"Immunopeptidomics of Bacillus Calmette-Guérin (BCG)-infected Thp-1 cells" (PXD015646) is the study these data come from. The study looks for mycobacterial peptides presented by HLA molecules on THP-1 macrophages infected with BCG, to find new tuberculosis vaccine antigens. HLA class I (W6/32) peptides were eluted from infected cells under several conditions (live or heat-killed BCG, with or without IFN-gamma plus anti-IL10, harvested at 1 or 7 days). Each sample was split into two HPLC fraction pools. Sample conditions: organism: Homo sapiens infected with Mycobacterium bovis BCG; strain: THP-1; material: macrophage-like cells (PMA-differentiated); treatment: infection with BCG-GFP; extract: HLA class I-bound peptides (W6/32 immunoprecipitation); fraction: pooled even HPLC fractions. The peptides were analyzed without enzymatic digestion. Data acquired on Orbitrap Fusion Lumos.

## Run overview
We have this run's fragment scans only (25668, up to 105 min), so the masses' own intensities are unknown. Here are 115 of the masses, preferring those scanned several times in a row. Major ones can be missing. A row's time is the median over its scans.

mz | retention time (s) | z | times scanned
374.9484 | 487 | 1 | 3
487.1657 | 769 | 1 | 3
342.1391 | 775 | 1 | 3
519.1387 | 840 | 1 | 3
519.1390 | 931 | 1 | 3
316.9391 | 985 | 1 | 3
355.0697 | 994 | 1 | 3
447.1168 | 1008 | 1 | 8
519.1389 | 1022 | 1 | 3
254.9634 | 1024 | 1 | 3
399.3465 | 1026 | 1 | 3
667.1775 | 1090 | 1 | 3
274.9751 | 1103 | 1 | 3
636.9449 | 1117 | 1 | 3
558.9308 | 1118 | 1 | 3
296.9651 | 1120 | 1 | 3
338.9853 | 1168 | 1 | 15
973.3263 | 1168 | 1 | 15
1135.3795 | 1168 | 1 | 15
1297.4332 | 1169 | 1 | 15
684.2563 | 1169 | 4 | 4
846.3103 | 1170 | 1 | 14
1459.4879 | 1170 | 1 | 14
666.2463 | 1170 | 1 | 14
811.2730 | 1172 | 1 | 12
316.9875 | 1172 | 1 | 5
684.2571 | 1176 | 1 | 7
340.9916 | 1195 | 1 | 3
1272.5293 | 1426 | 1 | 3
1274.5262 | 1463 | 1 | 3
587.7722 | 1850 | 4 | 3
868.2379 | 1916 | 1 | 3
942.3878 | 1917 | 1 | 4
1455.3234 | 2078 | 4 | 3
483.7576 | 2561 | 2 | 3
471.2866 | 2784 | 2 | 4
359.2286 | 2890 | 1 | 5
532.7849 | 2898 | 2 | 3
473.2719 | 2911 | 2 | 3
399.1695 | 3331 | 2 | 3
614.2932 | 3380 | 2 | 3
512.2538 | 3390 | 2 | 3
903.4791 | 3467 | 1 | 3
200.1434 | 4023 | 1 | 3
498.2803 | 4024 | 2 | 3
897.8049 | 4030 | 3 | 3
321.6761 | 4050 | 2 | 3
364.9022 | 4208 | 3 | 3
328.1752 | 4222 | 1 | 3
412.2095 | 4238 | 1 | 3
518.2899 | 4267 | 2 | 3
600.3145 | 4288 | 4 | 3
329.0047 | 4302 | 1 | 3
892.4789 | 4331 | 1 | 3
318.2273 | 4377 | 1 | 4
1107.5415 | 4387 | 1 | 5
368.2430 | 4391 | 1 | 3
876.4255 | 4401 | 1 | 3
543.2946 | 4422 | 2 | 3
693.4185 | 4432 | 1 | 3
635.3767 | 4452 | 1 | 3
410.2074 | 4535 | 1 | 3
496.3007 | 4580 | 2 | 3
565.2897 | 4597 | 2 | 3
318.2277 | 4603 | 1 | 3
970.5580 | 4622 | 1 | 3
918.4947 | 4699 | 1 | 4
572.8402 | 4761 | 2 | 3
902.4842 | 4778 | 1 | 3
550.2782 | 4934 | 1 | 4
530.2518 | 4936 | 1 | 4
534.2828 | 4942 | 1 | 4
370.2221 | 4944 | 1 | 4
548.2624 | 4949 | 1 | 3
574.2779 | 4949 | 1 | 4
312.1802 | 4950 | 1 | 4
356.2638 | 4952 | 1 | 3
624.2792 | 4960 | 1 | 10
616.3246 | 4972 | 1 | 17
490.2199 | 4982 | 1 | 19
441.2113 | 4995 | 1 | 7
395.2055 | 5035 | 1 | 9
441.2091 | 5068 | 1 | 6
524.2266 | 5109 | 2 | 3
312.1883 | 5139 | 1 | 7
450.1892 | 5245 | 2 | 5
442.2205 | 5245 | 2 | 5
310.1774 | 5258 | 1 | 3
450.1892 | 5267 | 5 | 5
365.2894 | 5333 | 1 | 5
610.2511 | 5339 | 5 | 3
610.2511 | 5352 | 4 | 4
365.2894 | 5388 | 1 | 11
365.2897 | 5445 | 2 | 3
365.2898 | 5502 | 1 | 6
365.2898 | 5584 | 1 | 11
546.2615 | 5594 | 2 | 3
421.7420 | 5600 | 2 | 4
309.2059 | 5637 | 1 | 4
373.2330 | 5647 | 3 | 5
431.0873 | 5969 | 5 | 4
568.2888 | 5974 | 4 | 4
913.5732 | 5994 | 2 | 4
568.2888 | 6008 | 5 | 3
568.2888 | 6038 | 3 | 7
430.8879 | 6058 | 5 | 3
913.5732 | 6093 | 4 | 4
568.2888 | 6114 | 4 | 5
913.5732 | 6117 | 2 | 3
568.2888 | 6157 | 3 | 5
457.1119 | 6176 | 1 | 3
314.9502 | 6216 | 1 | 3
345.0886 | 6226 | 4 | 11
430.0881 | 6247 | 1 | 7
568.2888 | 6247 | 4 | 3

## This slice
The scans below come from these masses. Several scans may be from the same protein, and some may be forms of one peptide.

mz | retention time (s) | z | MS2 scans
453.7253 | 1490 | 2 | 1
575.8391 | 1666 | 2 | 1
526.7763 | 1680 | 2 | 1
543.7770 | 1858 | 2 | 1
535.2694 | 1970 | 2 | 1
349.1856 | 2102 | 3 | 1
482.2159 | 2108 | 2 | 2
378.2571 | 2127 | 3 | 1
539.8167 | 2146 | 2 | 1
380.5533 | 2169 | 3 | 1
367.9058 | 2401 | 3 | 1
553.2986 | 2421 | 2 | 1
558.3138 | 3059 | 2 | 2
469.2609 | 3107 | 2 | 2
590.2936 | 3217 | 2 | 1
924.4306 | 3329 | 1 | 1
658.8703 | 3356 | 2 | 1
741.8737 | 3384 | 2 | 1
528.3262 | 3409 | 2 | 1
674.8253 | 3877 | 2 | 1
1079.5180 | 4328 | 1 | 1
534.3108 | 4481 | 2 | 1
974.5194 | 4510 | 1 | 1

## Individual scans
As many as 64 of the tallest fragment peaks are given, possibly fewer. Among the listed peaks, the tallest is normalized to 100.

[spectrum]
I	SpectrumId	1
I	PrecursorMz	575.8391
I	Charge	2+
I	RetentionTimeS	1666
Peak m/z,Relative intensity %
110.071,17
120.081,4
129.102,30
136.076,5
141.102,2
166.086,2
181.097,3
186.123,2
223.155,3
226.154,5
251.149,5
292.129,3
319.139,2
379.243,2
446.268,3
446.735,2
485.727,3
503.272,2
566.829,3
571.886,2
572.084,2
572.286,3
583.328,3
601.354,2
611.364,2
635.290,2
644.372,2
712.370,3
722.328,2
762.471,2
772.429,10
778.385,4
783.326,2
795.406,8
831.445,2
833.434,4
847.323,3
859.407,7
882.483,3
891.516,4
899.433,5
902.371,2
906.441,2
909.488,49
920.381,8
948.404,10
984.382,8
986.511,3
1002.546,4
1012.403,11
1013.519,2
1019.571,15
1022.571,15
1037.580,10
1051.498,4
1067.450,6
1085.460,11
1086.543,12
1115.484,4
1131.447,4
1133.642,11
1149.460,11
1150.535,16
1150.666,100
Top hit: KLHQRVEQL
Probability correct: 99%
Source protein: CCAAT/enhancer-binding protein delta (CEBPD, P49716, Homo sapiens)
Peak assignments: 110.071: imm. H | 379.243: b(3) | 446.735: y(7)-NH3^2+ | 503.272: y(8)-NH3^2+ | 566.829: p-H2O^2+ | 644.372: y(5) | 762.471: b(6) | 772.429: y(6) | 891.516: b(7) | 909.488: y(7) | 1002.546: b(8)-NH3 | 1019.571: b(8) | 1022.571: y(8) | 1150.666: p

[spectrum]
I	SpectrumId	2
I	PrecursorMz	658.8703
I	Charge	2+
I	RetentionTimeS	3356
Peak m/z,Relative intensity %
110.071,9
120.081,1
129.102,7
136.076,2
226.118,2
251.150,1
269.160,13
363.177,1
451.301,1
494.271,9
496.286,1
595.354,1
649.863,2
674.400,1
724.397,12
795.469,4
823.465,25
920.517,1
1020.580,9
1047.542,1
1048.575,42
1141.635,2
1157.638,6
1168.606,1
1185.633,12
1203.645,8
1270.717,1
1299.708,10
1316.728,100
Top hit: RLPEVEVPQHL
Probability correct: 99%
Source protein: Nucleobindin-1 (NUCB1, Q02818, Homo sapiens)
Peak assignments: 110.071: imm. H | 226.118: internal-PQ | 251.150: y(2)-H2O | 269.160: y(2) | 363.177: internal-PQH | 494.271: y(4) | 496.286: b(4) | 595.354: b(5) | 649.863: p-H2O^2+ | 724.397: b(6) | 795.469: a(7) | 823.465: b(7) | 920.517: b(8) | 1020.580: a(9) | 1047.542: y(9) | 1048.575: b(9) | 1157.638: a(10) | 1168.606: b(10)-NH3 | 1185.633: b(10) | 1316.728: p

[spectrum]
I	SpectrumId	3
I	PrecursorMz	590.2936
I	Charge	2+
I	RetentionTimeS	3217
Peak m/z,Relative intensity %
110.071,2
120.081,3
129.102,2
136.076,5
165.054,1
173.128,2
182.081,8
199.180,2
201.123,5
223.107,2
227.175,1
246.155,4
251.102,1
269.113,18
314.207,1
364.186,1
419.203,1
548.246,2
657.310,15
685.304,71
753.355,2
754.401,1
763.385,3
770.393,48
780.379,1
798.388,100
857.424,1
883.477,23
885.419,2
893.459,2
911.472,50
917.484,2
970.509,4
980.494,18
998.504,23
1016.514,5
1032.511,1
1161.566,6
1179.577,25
Top hit: FDREHLLSY
Probability correct: 99%
Source protein: Tropomodulin-3 (TMOD3, Q9NYL9, Homo sapiens)
Peak assignments: 110.071: imm. H | 120.081: imm. F | 136.076: imm. Y | 173.128: internal-LS-CO | 182.081: y(1) | 199.180: internal-LL-CO | 201.123: internal-LS | 227.175: internal-LL | 251.102: y(2)-H2O | 269.113: y(2) | 314.207: internal-LLS | 364.186: y(3)-H2O | 419.203: b(3) | 548.246: b(4) | 657.310: a(5) | 685.304: b(5) | 770.393: a(6) | 780.379: b(6)-H2O | 798.388: b(6) | 883.477: a(7) | 893.459: b(7)-H2O | 911.472: b(7) | 917.484: y(7) | 970.509: a(8) | 980.494: b(8)-H2O | 998.504: b(8) | 1032.511: y(8) | 1179.577: p

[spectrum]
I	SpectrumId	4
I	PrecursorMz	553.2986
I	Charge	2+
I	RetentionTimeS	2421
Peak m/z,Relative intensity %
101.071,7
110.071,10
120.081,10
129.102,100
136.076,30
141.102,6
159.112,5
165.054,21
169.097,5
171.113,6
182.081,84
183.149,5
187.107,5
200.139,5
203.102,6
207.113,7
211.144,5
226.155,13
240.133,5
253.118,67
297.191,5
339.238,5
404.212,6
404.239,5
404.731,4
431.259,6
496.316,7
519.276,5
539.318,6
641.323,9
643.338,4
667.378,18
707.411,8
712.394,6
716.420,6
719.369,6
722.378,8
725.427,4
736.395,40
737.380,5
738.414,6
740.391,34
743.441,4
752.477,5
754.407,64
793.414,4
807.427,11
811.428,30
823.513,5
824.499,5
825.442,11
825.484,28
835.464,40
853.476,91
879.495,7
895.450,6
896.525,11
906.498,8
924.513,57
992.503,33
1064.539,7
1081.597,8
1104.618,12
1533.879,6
Top hit: IPKAEQSVAY
Probability correct: 99%
Source protein: Protein sel-1 homolog 3 (SEL1L3, Q68CR1, Homo sapiens)
Peak assignments: 101.071: imm. Q | 136.076: imm. Y | 159.112: internal-SV-CO | 169.097: internal-SV-H2O | 171.113: internal-VA | 182.081: y(1) | 183.149: a(2) | 187.107: internal-SV | 200.139: internal-KA | 211.144: b(2) | 226.155: internal-PK | 253.118: y(2) | 297.191: internal-PKA | 339.238: b(3) | 539.318: b(5) | 641.323: internal-PKAEQS | 667.378: b(6) | 736.395: b(7)-H2O | 737.380: b(7)-NH3 | 754.407: b(7) | 825.484: a(8) | 835.464: b(8)-H2O | 853.476: b(8) | 895.450: y(8) | 906.498: b(9)-H2O | 924.513: b(9) | 992.503: y(9)

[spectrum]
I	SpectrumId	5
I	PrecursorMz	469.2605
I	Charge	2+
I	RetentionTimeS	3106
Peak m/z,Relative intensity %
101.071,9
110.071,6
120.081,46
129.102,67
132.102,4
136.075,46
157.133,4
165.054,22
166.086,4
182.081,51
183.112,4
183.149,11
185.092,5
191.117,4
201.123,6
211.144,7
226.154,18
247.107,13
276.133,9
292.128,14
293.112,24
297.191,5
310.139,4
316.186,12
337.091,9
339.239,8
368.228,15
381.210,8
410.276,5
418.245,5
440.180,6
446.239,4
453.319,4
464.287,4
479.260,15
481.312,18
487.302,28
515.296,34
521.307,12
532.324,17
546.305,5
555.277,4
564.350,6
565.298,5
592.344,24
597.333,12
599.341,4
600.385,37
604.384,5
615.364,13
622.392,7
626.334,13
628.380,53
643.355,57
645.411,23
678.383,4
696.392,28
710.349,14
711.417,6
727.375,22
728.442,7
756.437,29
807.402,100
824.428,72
Top hit: LPKAAFQY
Probability correct: 99%
Source protein: Protein Red (IK, Q13123, Homo sapiens)
Peak assignments: 101.071: imm. Q | 120.081: imm. F | 136.075: imm. Y | 182.081: y(1) | 183.149: a(2) | 211.144: b(2) | 226.154: internal-PK | 276.133: internal-FQ | 292.128: y(2)-H2O | 293.112: y(2)-NH3 | 297.191: internal-PKA | 310.139: y(2) | 339.239: b(3) | 368.228: internal-PKAA | 410.276: b(4) | 418.245: internal-KAAF | 440.180: y(3)-NH3 | 453.319: a(5) | 464.287: b(5)-NH3 | 481.312: b(5) | 515.296: internal-PKAAF | 600.385: a(6) | 628.380: b(6) | 643.355: internal-PKAAFQ | 710.349: y(6)-NH3 | 727.375: y(6) | 728.442: a(7) | 756.437: b(7) | 807.402: y(7)-NH3 | 824.428: y(7)

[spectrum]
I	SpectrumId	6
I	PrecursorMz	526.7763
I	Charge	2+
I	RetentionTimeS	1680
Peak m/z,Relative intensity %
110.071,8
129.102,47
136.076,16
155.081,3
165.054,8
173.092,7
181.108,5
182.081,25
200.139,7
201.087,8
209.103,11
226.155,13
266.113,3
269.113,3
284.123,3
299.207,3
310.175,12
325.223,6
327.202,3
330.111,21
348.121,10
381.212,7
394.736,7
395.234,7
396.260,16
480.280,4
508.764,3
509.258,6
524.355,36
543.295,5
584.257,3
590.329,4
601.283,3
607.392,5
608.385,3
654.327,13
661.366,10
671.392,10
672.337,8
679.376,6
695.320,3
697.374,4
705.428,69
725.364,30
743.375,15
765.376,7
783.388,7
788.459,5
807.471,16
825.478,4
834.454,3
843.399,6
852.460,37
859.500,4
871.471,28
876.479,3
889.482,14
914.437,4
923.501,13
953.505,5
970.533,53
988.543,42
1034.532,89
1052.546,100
Top hit: EAM[Oxidation]PKVAKY
Probability correct: 99%
Source protein: Heme-binding protein 1 (HEBP1, Q9NRV9, Homo sapiens)
Peak assignments: 136.076: imm. Y | 173.092: a(2) | 182.081: y(1) | 201.087: b(2) | 284.123: b(3)-CH4SO | 299.207: internal-KVA | 310.175: y(2) | 325.223: internal-PKV | 330.111: b(3)-H2O | 348.121: b(3) | 381.212: y(3) | 396.260: internal-PKVA | 480.280: y(4) | 524.355: internal-PKVAK | 654.327: b(6)-H2O | 672.337: b(6) | 679.376: b(7)-CH4SO | 705.428: y(6) | 725.364: b(7)-H2O | 743.375: b(7) | 807.471: b(8)-CH4SO | 852.460: y(7) | 859.500: y(8)-CH4SO | 871.471: b(8) | 923.501: y(8) | 1052.546: p

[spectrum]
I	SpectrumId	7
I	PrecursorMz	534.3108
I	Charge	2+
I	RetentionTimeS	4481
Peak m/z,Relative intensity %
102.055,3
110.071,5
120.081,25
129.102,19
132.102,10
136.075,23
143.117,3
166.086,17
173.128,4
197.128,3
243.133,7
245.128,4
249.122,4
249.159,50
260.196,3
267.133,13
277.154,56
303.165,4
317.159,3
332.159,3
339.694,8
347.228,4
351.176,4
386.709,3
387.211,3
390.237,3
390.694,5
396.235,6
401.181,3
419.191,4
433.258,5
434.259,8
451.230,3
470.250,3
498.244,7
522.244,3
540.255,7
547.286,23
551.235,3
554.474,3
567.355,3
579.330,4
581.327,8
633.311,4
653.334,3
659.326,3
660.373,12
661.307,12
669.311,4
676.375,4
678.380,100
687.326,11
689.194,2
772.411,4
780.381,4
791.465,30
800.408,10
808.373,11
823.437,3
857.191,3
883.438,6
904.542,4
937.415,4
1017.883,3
Top hit: YLLPFSKSI
Probability correct: 99%
Source protein: Coiled-coil domain-containing protein 27 (CCDC27, Q2M243, Homo sapiens)
Peak assignments: 120.081: imm. F | 132.102: y(1) | 136.075: imm. Y | 245.128: internal-PF | 249.159: a(2) | 277.154: b(2) | 303.165: internal-SKS | 332.159: internal-PFS | 339.694: y(6)^2+ | 347.228: y(3) | 390.237: b(3) | 396.235: y(7)^2+ | 434.259: y(4) | 547.286: internal-PFSKS | 581.327: y(5) | 660.373: y(6)-H2O | 678.380: y(6) | 791.465: y(7) | 904.542: y(8)

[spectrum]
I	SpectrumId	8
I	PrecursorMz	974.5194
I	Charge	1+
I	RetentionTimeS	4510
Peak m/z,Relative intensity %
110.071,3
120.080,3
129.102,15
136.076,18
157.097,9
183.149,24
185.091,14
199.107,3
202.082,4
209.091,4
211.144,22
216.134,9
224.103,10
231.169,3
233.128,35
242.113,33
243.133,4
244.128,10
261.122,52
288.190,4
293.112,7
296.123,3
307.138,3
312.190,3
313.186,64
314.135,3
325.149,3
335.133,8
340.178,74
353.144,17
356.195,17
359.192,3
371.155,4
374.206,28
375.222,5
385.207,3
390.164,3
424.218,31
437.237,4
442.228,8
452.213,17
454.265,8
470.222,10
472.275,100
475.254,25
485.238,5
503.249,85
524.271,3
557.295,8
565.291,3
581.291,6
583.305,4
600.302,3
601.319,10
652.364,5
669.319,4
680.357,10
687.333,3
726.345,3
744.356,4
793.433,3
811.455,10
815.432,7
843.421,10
Top hit: YPIEPSGVL
Probability correct: 99%
Source protein: KH domain-containing RNA-binding protein QKI (QKI, Q96PU8, Homo sapiens)
Peak assignments: 129.102: internal-GV-CO | 136.076: imm. Y | 157.097: internal-GV | 183.149: internal-PI-CO | 185.091: internal-PS | 211.144: internal-PI | 224.103: internal-PSG-H2O | 231.169: y(2) | 233.128: a(2) | 242.113: internal-PSG | 243.133: internal-IE | 244.128: internal-SGV | 261.122: b(2) | 288.190: y(3) | 296.123: internal-EPS-H2O | 314.135: internal-EPS | 371.155: internal-EPSG | 374.206: b(3) | 375.222: y(4) | 437.237: internal-PIEP | 454.265: y(5)-H2O | 472.275: y(5) | 475.254: a(4) | 485.238: b(4)-H2O | 503.249: b(4) | 524.271: internal-PIEPS | 581.291: internal-PIEPSG | 583.305: y(6)-H2O | 600.302: b(5) | 601.319: y(6) | 669.319: b(6)-H2O | 687.333: b(6) | 726.345: b(7)-H2O | 744.356: b(7) | 793.433: y(8)-H2O | 811.455: y(8) | 815.432: a(8) | 843.421: b(8)

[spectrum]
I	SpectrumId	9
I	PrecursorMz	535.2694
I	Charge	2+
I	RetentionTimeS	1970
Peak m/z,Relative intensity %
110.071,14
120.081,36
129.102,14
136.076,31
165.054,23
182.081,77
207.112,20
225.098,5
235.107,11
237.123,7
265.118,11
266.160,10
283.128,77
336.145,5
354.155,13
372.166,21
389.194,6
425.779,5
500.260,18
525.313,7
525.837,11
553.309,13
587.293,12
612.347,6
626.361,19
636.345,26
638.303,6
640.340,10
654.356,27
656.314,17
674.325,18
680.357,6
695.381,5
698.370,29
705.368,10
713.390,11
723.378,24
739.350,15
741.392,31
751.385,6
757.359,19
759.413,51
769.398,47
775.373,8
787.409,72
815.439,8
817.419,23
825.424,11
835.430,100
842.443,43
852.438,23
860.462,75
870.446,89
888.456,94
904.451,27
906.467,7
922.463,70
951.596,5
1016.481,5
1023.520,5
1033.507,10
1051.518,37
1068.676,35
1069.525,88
Top hit: FSHKSSLTY
Probability correct: 99%
Source protein: Zinc finger protein 765 (ZNF765, Q7L2R6, Homo sapiens)
Peak assignments: 110.071: imm. H | 120.081: imm. F | 136.076: imm. Y | 182.081: y(1) | 207.112: a(2) | 225.098: internal-SH | 235.107: b(2) | 265.118: y(2)-H2O | 266.160: internal-HK | 283.128: y(2) | 354.155: b(3)-H2O | 372.166: b(3) | 500.260: b(4) | 587.293: b(5) | 656.314: b(6)-H2O | 674.325: b(6) | 680.357: y(6)-H2O | 698.370: y(6) | 759.413: a(7) | 769.398: b(7)-H2O | 787.409: b(7) | 817.419: y(7)-H2O | 835.430: y(7) | 860.462: a(8) | 870.446: b(8)-H2O | 888.456: b(8) | 904.451: y(8)-H2O | 922.463: y(8) | 1069.525: p

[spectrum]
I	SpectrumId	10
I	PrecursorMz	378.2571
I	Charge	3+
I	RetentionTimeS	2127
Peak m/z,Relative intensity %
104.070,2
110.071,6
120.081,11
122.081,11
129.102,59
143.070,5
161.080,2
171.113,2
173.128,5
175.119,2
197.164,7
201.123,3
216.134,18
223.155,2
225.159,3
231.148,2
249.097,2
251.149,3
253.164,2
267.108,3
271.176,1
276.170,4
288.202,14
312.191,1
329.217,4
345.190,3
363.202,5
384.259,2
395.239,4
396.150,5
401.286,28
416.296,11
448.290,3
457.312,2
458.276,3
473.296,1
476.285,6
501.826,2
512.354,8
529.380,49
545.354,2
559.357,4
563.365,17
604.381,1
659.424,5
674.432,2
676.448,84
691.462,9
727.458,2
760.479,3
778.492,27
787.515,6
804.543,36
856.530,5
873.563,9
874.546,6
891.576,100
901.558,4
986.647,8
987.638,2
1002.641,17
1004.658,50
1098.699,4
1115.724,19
Top hit: KLSKFKIRI
Probability correct: 99%
Source protein: Actin-related protein 2 (ACTR2, P61160, Homo sapiens)
Peak assignments: 120.081: imm. F | 173.128: internal-LS-CO | 201.123: internal-LS | 216.134: internal-SK | 225.159: b(2)-NH3 | 271.176: y(2)-NH3 | 276.170: internal-KF | 288.202: y(2) | 312.191: b(3)-NH3 | 329.217: b(3) | 345.190: internal-SKF-H2O | 363.202: internal-SKF | 384.259: y(3)-NH3 | 401.286: y(3) | 457.312: b(4) | 476.285: internal-LSKF | 512.354: y(4)-NH3 | 529.380: y(4) | 545.354: internal-FKIR | 604.381: b(5) | 659.424: y(5)-NH3 | 676.448: y(5) | 787.515: y(6)-NH3 | 804.543: y(6) | 873.563: y(7)-H2O | 874.546: y(7)-NH3 | 891.576: y(7) | 986.647: y(8)-H2O | 987.638: y(8)-NH3 | 1004.658: y(8)

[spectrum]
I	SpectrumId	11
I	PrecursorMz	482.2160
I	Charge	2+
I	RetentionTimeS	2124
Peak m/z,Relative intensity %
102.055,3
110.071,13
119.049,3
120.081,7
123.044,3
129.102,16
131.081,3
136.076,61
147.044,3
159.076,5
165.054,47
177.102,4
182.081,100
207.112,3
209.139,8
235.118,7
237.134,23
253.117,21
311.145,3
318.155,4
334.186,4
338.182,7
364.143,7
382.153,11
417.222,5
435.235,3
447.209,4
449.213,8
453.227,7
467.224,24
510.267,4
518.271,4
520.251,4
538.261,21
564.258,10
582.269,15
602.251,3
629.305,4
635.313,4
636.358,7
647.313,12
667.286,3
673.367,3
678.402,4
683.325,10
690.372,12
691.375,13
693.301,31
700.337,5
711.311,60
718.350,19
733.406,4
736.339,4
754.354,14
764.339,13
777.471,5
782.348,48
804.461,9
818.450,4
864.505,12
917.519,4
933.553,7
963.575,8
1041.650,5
Top hit: M[Oxidation]PHVTEAY
Probability correct: 95%
Source protein: Ubiquitin-like modifier-activating enzyme 7 (UBA7, P41226, Homo sapiens)
Peak assignments: 102.055: imm. E | 110.071: imm. H | 136.076: imm. Y | 182.081: y(1) | 209.139: internal-HV-CO | 235.118: internal-PH | 237.134: internal-HV | 253.117: y(2) | 318.155: b(3)-CH4SO | 334.186: internal-PHV | 338.182: internal-HVT | 364.143: b(3)-H2O | 382.153: b(3) | 417.222: b(4)-CH4SO | 435.235: internal-PHVT | 467.224: internal-HVTE | 518.271: b(5)-CH4SO | 564.258: b(5)-H2O | 582.269: b(5) | 635.313: internal-PHVTEA | 647.313: b(6)-CH4SO | 693.301: b(6)-H2O | 711.311: b(6) | 718.350: b(7)-CH4SO | 754.354: a(7) | 764.339: b(7)-H2O | 782.348: b(7)

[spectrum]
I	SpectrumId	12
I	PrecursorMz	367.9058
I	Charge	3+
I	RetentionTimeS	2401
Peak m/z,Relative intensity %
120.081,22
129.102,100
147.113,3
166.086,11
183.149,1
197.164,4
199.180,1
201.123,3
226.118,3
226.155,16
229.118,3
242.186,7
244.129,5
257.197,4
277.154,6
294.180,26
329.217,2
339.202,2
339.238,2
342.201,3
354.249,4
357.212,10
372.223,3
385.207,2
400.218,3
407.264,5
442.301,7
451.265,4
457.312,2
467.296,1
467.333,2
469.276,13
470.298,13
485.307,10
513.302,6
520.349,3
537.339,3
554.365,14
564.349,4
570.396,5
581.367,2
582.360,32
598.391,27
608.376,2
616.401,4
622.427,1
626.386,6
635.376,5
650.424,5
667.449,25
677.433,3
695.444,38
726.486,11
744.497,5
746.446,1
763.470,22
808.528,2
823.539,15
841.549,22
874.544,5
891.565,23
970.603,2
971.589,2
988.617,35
Top hit: LPKKDIIKF
Probability correct: 99%
Source protein: Peptidyl-prolyl cis-trans isomerase FKBP3 (FKBP3, Q00688, Homo sapiens)
Peak assignments: 120.081: imm. F | 166.086: y(1) | 183.149: a(2) | 277.154: y(2)-NH3 | 294.180: y(2) | 339.238: b(3) | 342.201: internal-DII | 354.249: internal-PKK | 357.212: internal-KDI | 372.223: internal-KKD | 407.264: y(3) | 467.333: b(4) | 469.276: internal-PKKD | 470.298: internal-KDII | 485.307: internal-KKDI | 520.349: y(4) | 554.365: a(5) | 564.349: b(5)-H2O | 582.360: b(5) | 635.376: y(5) | 667.449: a(6) | 677.433: b(6)-H2O | 695.444: b(6) | 746.446: y(6)-NH3 | 763.470: y(6) | 808.528: b(7) | 874.544: y(7)-NH3 | 891.565: y(7) | 970.603: y(8)-H2O | 971.589: y(8)-NH3 | 988.617: y(8)

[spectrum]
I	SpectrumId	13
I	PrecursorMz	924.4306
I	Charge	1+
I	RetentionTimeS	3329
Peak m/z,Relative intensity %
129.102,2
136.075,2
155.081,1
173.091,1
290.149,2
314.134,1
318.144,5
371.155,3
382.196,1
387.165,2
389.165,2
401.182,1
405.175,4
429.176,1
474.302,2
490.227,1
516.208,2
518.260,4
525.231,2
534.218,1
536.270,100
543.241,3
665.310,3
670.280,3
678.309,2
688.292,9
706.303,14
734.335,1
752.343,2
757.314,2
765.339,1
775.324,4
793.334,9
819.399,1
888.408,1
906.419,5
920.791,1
Top hit: TASEPGYSL
Probability correct: 99%
Source protein: Zinc finger protein 318 (ZNF318, Q5VUA4, Homo sapiens)
Peak assignments: 136.075: imm. Y | 155.081: internal-PG | 173.091: b(2) | 314.134: internal-SEP | 318.144: internal-PGY | 371.155: b(4)-H2O | 382.196: y(3) | 389.165: b(4) | 405.175: internal-PGYS | 518.260: y(5)-H2O | 525.231: b(6)-H2O | 536.270: y(5) | 543.241: b(6) | 665.310: y(6) | 678.309: a(7) | 688.292: b(7)-H2O | 706.303: b(7) | 734.335: y(7)-H2O | 752.343: y(7) | 765.339: a(8) | 775.324: b(8)-H2O | 793.334: b(8) | 906.419: p-H2O

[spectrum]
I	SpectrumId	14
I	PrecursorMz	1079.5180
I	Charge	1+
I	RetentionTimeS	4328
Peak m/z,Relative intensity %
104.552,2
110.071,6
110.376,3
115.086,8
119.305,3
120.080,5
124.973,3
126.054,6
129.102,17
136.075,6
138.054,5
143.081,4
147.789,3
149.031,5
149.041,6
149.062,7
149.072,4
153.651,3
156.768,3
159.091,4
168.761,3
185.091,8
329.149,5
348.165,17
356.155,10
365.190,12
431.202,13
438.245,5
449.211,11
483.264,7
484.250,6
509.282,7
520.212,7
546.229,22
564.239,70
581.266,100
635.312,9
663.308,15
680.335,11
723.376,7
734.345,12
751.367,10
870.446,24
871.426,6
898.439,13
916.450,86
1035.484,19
Top hit: [Gln->pyro-Glu]-QPRTDVAFY
Probability correct: 99%
Source protein: Trafficking protein particle complex subunit 9 (TRAPPC9, Q96Q05, Homo sapiens)
Peak assignments: 120.080: imm. F | 136.075: imm. Y | 329.149: y(2) | 365.190: b(3) | 449.211: b(4)-NH3 | 564.239: b(5)-NH3 | 581.266: b(5) | 663.308: b(6)-NH3 | 680.335: b(6) | 723.376: a(7) | 734.345: b(7)-NH3 | 751.367: b(7) | 870.446: a(8) | 871.426: y(7) | 898.439: b(8)

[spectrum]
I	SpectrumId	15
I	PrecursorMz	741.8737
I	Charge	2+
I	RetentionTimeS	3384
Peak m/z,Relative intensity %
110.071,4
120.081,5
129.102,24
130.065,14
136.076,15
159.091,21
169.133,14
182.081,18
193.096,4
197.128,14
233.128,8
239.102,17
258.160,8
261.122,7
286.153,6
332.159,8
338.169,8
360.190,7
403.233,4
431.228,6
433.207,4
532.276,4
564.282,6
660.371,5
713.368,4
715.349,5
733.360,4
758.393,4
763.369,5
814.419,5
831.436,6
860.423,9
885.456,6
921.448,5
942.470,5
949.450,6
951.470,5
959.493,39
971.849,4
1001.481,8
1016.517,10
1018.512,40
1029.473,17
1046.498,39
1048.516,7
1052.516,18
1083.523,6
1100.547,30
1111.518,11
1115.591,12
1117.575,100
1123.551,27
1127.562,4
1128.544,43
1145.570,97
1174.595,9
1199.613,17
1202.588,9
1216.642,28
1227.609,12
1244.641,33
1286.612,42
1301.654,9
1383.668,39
Top hit: VPYATKGNQWVGY
Probability correct: 99%
Source protein: Chitinase-3-like protein 1 (CHI3L1, P36222, Homo sapiens)
Peak assignments: 136.076: imm. Y | 159.091: imm. W | 169.133: a(2) | 182.081: y(1) | 197.128: b(2) | 233.128: internal-PY-CO | 239.102: y(2) | 258.160: internal-WV-CO | 261.122: internal-PY | 286.153: internal-WV | 332.159: internal-PYA | 338.169: y(3) | 360.190: b(3) | 403.233: a(4) | 431.228: b(4) | 433.207: internal-PYAT | 532.276: b(5) | 564.282: b(10)-H2O^2+ | 660.371: b(6) | 733.360: p-NH3^2+ | 831.436: b(8) | 942.470: b(9)-NH3 | 951.470: y(8) | 959.493: b(9) | 1052.516: y(9) | 1117.575: a(10) | 1123.551: y(10) | 1127.562: b(10)-H2O | 1128.544: b(10)-NH3 | 1145.570: b(10) | 1216.642: a(11) | 1227.609: b(11)-NH3 | 1244.641: b(11) | 1286.612: y(11) | 1301.654: b(12) | 1383.668: y(12)

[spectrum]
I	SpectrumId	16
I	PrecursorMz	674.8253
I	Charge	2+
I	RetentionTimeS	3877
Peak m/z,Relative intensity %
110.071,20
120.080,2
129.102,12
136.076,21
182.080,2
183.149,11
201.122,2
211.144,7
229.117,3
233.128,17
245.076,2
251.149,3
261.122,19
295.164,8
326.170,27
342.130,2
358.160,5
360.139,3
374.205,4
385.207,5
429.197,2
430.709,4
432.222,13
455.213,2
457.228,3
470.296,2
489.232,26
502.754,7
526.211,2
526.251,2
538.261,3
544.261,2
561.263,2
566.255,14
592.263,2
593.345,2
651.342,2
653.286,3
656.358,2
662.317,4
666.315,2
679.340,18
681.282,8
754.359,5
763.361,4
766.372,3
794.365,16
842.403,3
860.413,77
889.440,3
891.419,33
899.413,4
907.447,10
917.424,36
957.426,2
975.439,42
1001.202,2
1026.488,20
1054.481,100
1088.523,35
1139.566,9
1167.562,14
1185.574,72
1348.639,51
Top hit: YPLDPTTEHIY
Probability correct: 99%
Source protein: Ubiquitin-like modifier-activating enzyme 7 (UBA7, P41226, Homo sapiens)
Peak assignments: 110.071: imm. H | 136.076: imm. Y | 182.080: y(1) | 183.149: internal-PL-CO | 201.122: internal-LD-CO | 211.144: internal-PL | 229.117: internal-LD | 233.128: a(2) | 251.149: internal-HI | 261.122: b(2) | 295.164: y(2) | 326.170: internal-PLD | 374.205: b(3) | 429.197: internal-PTTE | 430.709: y(7)^2+ | 432.222: y(3) | 489.232: b(4) | 561.263: y(4) | 566.255: internal-PTTEH | 662.317: y(5) | 666.315: p-NH3^2+ | 679.340: internal-PTTEHI | 763.361: y(6) | 842.403: y(7)-H2O | 860.413: y(7) | 899.413: b(8)-H2O | 917.424: b(8) | 957.426: y(8)-H2O | 975.439: y(8) | 1026.488: a(9) | 1054.481: b(9) | 1088.523: y(9) | 1139.566: a(10) | 1167.562: b(10) | 1185.574: y(10) | 1348.639: p

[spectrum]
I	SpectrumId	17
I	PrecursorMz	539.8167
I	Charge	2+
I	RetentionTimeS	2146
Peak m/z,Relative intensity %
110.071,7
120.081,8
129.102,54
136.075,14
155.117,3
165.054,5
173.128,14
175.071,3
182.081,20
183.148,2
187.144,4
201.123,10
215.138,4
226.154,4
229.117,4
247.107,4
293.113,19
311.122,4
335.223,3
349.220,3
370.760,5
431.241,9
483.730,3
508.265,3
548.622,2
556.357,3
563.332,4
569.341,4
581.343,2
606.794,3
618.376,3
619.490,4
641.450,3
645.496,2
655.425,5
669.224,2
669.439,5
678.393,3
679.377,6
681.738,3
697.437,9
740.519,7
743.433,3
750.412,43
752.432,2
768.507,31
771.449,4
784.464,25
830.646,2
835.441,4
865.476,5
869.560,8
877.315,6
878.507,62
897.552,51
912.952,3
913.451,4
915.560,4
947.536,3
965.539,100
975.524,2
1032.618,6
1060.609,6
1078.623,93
Top hit: LSKARIVEY
Probability correct: 99%
Source protein: ATP synthase peripheral stalk subunit d, mitochondrial (ATP5PD, O75947, Homo sapiens)
Peak assignments: 136.075: imm. Y | 173.128: a(2) | 182.081: y(1) | 201.123: b(2) | 229.117: internal-VE | 293.113: y(2)-H2O | 311.122: y(2) | 335.223: b(6)^2+ | 431.241: y(7)-NH3^2+ | 556.357: b(5) | 669.439: b(6) | 679.377: y(5) | 750.412: y(6) | 768.507: b(7) | 869.560: a(8) | 878.507: y(7) | 897.552: b(8) | 947.536: y(8)-H2O | 965.539: y(8) | 1078.623: p

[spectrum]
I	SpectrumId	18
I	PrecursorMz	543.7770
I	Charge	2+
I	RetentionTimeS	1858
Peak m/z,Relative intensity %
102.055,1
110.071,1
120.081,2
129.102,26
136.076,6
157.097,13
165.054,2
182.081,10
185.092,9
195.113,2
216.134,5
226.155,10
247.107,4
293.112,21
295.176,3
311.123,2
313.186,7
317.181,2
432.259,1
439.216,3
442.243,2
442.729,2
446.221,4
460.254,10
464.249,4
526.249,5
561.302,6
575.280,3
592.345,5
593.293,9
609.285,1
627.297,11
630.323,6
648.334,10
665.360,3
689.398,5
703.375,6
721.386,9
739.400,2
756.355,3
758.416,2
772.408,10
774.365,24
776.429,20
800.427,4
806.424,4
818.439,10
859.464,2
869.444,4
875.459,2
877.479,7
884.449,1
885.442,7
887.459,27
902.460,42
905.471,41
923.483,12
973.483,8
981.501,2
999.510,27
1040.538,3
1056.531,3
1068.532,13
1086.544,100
Top hit: SPKFTSKEY
Probability correct: 99%
Source protein: Protocadherin Fat 1 (FAT1, Q14517, Homo sapiens)
Peak assignments: 102.055: imm. E | 120.081: imm. F | 136.076: imm. Y | 157.097: a(2) | 182.081: y(1) | 185.092: b(2) | 216.134: internal-SK | 226.155: internal-PK | 293.112: y(2)-H2O | 295.176: b(3)-H2O | 311.123: y(2) | 313.186: b(3) | 317.181: internal-TSK | 432.259: a(4) | 439.216: y(3) | 442.243: b(4)-H2O | 442.729: y(7)-H2O^2+ | 446.221: internal-TSKE | 460.254: b(4) | 464.249: internal-KFTS | 526.249: y(4) | 561.302: b(5) | 609.285: y(5)-H2O | 627.297: y(5) | 630.323: b(6)-H2O | 648.334: b(6) | 689.398: internal-PKFTSK | 756.355: y(6)-H2O | 758.416: b(7)-H2O | 774.365: y(6) | 776.429: b(7) | 877.479: a(8) | 884.449: y(7)-H2O | 887.459: b(8)-H2O | 902.460: y(7) | 905.471: b(8) | 981.501: y(8)-H2O | 999.510: y(8) | 1086.544: p

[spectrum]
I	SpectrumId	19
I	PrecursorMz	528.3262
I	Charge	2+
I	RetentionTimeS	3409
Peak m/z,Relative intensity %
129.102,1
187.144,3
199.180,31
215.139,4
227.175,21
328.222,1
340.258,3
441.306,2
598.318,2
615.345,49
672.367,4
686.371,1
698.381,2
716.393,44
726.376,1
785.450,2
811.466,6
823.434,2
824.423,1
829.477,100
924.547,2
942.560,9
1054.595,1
Top hit: LILTPTREL
Probability correct: 90%
Other possibilities: IIITPTREL, 10%
The sequence fits with Ile and with Leu.
Source protein: Probable ATP-dependent RNA helicase DDX59 (DDX59, Q5T1V6, Homo sapiens) (or a close relative)
Peak assignments (first sequence): 187.144: internal-LT-CO | 199.180: a(2) | 215.139: internal-LT | 227.175: b(2) | 328.222: internal-ILT | 340.258: b(3) | 441.306: b(4) | 598.318: y(5)-NH3 | 615.345: y(5) | 698.381: y(6)-H2O | 716.393: y(6) | 811.466: y(7)-H2O | 829.477: y(7) | 924.547: b(8) | 942.560: y(8)

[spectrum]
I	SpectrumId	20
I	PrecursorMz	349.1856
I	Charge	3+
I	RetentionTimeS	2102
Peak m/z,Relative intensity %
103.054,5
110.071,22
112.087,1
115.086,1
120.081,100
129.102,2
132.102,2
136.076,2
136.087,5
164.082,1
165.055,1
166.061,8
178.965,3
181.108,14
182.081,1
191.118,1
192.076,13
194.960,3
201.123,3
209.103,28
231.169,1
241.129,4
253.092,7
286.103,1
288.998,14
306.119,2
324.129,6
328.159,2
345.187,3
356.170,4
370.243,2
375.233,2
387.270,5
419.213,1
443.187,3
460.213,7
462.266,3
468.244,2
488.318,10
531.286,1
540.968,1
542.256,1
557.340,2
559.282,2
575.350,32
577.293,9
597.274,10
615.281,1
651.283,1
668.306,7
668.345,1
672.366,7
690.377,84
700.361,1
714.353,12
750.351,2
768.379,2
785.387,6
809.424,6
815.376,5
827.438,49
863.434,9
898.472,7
Top hit: FAHDSTRVI
Probability correct: 99%
Source protein: Pumilio homolog 3 (PUM3, Q15397, Homo sapiens)
Peak assignments: 110.071: imm. H | 112.087: imm. R-NH3 | 120.081: imm. F | 132.102: y(1) | 181.108: internal-AH-CO | 191.118: a(2) | 209.103: internal-AH | 231.169: y(2) | 253.092: internal-HD | 324.129: internal-AHD | 345.187: internal-STR | 356.170: b(3) | 370.243: y(3)-NH3 | 387.270: y(3) | 460.213: internal-DSTR | 488.318: y(4) | 557.340: y(5)-H2O | 575.350: y(5) | 672.366: y(6)-H2O | 690.377: y(6) | 809.424: y(7)-H2O | 815.376: b(7) | 827.438: y(7) | 898.472: y(8)

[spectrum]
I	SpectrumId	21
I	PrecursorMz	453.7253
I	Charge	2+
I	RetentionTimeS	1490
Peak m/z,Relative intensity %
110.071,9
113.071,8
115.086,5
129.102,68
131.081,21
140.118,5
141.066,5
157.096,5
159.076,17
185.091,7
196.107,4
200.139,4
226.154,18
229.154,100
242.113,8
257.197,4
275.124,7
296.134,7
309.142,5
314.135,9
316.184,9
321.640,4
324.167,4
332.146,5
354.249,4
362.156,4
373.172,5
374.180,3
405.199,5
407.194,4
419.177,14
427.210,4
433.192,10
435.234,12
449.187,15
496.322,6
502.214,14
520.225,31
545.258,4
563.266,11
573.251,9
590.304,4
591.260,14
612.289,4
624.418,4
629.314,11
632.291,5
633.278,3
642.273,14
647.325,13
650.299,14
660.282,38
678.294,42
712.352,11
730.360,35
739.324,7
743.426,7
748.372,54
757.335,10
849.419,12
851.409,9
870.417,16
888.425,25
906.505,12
Top hit: GTTGHHSPL
Probability correct: 99%
Source protein: Chitinase-3-like protein 1 (CHI3L1, P36222, Homo sapiens)
Peak assignments: 110.071: imm. H | 131.081: a(2) | 141.066: b(2)-H2O | 157.096: internal-SP-CO | 159.076: b(2) | 185.091: internal-SP | 229.154: y(2) | 242.113: b(3)-H2O | 275.124: internal-HH | 296.134: b(6)^2+ | 316.184: y(3) | 324.167: y(6)^2+ | 332.146: internal-GHH | 362.156: internal-HHS | 419.177: internal-GHHS | 433.192: internal-TGHH | 435.234: y(4)-H2O | 563.266: a(6) | 573.251: b(6)-H2O | 590.304: y(5) | 591.260: b(6) | 629.314: y(6)-H2O | 647.325: y(6) | 650.299: a(7) | 660.282: b(7)-H2O | 678.294: b(7) | 730.360: y(7)-H2O | 748.372: y(7) | 757.335: b(8)-H2O | 849.419: y(8)

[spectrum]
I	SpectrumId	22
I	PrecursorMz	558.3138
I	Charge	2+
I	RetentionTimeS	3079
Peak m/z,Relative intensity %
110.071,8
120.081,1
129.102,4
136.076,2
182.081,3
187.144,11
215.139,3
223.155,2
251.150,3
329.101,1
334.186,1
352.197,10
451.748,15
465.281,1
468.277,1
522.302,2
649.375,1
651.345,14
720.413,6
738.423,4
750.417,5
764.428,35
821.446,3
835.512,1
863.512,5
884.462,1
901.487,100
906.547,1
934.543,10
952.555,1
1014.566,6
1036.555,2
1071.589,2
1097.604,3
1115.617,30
Top hit: TLHLERLAY
Probability correct: 99%
Source protein: Melanoma antigen preferentially expressed in tumors (PRAME, P78395, Homo sapiens)
Peak assignments: 110.071: imm. H | 136.076: imm. Y | 182.081: y(1) | 187.144: a(2) | 215.139: b(2) | 223.155: internal-LH-CO | 251.150: internal-LH | 334.186: b(3)-H2O | 352.197: b(3) | 465.281: b(4) | 522.302: y(4) | 651.345: y(5) | 750.417: b(6) | 764.428: y(6) | 835.512: a(7) | 863.512: b(7) | 884.462: y(7)-NH3 | 901.487: y(7) | 906.547: a(8) | 934.543: b(8) | 1014.566: y(8) | 1115.617: p

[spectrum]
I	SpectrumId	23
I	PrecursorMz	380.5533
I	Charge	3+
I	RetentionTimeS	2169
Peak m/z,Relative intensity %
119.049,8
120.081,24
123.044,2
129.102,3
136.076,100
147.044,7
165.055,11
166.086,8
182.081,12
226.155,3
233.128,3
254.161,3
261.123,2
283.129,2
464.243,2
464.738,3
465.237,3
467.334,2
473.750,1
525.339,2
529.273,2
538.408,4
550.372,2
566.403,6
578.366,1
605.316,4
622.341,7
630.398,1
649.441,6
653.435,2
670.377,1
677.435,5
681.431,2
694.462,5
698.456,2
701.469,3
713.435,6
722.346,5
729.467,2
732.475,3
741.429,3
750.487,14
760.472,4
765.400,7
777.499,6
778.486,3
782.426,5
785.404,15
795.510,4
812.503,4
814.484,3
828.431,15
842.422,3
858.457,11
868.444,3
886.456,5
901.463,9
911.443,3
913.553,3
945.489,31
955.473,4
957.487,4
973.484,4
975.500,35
Top hit: YPKKLVQTY
Probability correct: 98%
Source protein: Tubulin gamma-2 chain (TUBG2, Q9NRH3, Homo sapiens) (or a close relative)
Peak assignments: 136.076: imm. Y | 182.081: y(1) | 233.128: a(2) | 261.123: b(2) | 283.129: y(2) | 467.334: internal-PKKL | 566.403: internal-PKKLV | 630.398: b(5) | 694.462: internal-PKKLVQ | 701.469: a(6) | 729.467: b(6)

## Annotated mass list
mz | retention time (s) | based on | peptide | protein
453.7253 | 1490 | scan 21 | GTTGHHSPL | CHI3L1
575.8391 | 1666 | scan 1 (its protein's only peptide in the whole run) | KLHQRVEQL | CEBPD (rests on one peptide)
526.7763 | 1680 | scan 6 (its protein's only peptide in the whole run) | EAM[Oxidation]PKVAKY | HEBP1 (rests on one peptide)
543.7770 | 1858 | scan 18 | SPKFTSKEY | FAT1
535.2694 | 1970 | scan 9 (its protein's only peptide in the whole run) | FSHKSSLTY | ZNF765 (rests on one peptide)
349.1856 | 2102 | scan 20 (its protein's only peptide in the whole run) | FAHDSTRVI | PUM3 (rests on one peptide)
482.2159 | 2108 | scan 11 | M[Oxidation]PHVTEAY | UBA7
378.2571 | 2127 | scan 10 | KLSKFKIRI | ACTR2
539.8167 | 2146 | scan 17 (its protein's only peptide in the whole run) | LSKARIVEY | ATP5PD (rests on one peptide)
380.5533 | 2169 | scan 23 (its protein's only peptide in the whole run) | YPKKLVQTY | TUBG2 (or a close relative) (rests on one peptide)
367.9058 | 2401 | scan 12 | LPKKDIIKF | FKBP3
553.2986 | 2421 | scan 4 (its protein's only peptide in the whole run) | IPKAEQSVAY | SEL1L3 (rests on one peptide)
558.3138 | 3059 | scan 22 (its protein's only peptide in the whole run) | TLHLERLAY | PRAME (rests on one peptide)
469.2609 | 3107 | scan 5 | LPKAAFQY | IK
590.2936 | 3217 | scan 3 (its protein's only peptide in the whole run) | FDREHLLSY | TMOD3 (rests on one peptide)
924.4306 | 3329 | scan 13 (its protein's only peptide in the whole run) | TASEPGYSL | ZNF318 (rests on one peptide)
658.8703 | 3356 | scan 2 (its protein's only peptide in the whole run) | RLPEVEVPQHL | NUCB1 (rests on one peptide)
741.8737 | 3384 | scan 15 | VPYATKGNQWVGY | CHI3L1
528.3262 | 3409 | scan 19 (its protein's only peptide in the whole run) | LILTPTREL | DDX59 (or a close relative) (rests on one peptide)
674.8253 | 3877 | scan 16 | YPLDPTTEHIY | UBA7
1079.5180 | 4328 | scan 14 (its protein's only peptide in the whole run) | [Gln->pyro-Glu]-QPRTDVAFY | TRAPPC9 (rests on one peptide)
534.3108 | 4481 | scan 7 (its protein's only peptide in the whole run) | YLLPFSKSI | CCDC27 (rests on one peptide)
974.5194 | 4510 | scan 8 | YPIEPSGVL | QKI

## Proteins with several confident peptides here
- Scans 11 and 16: 2 peptides of Ubiquitin-like modifier-activating enzyme 7 (UBA7, P41226, Homo sapiens). These scans cover residues 514-524 and 575-582 of its 1012 residues.
- Scans 15 and 21: 2 peptides of Chitinase-3-like protein 1 (CHI3L1, P36222, Homo sapiens). These scans cover residues 214-222 and 316-328 of its 383 residues.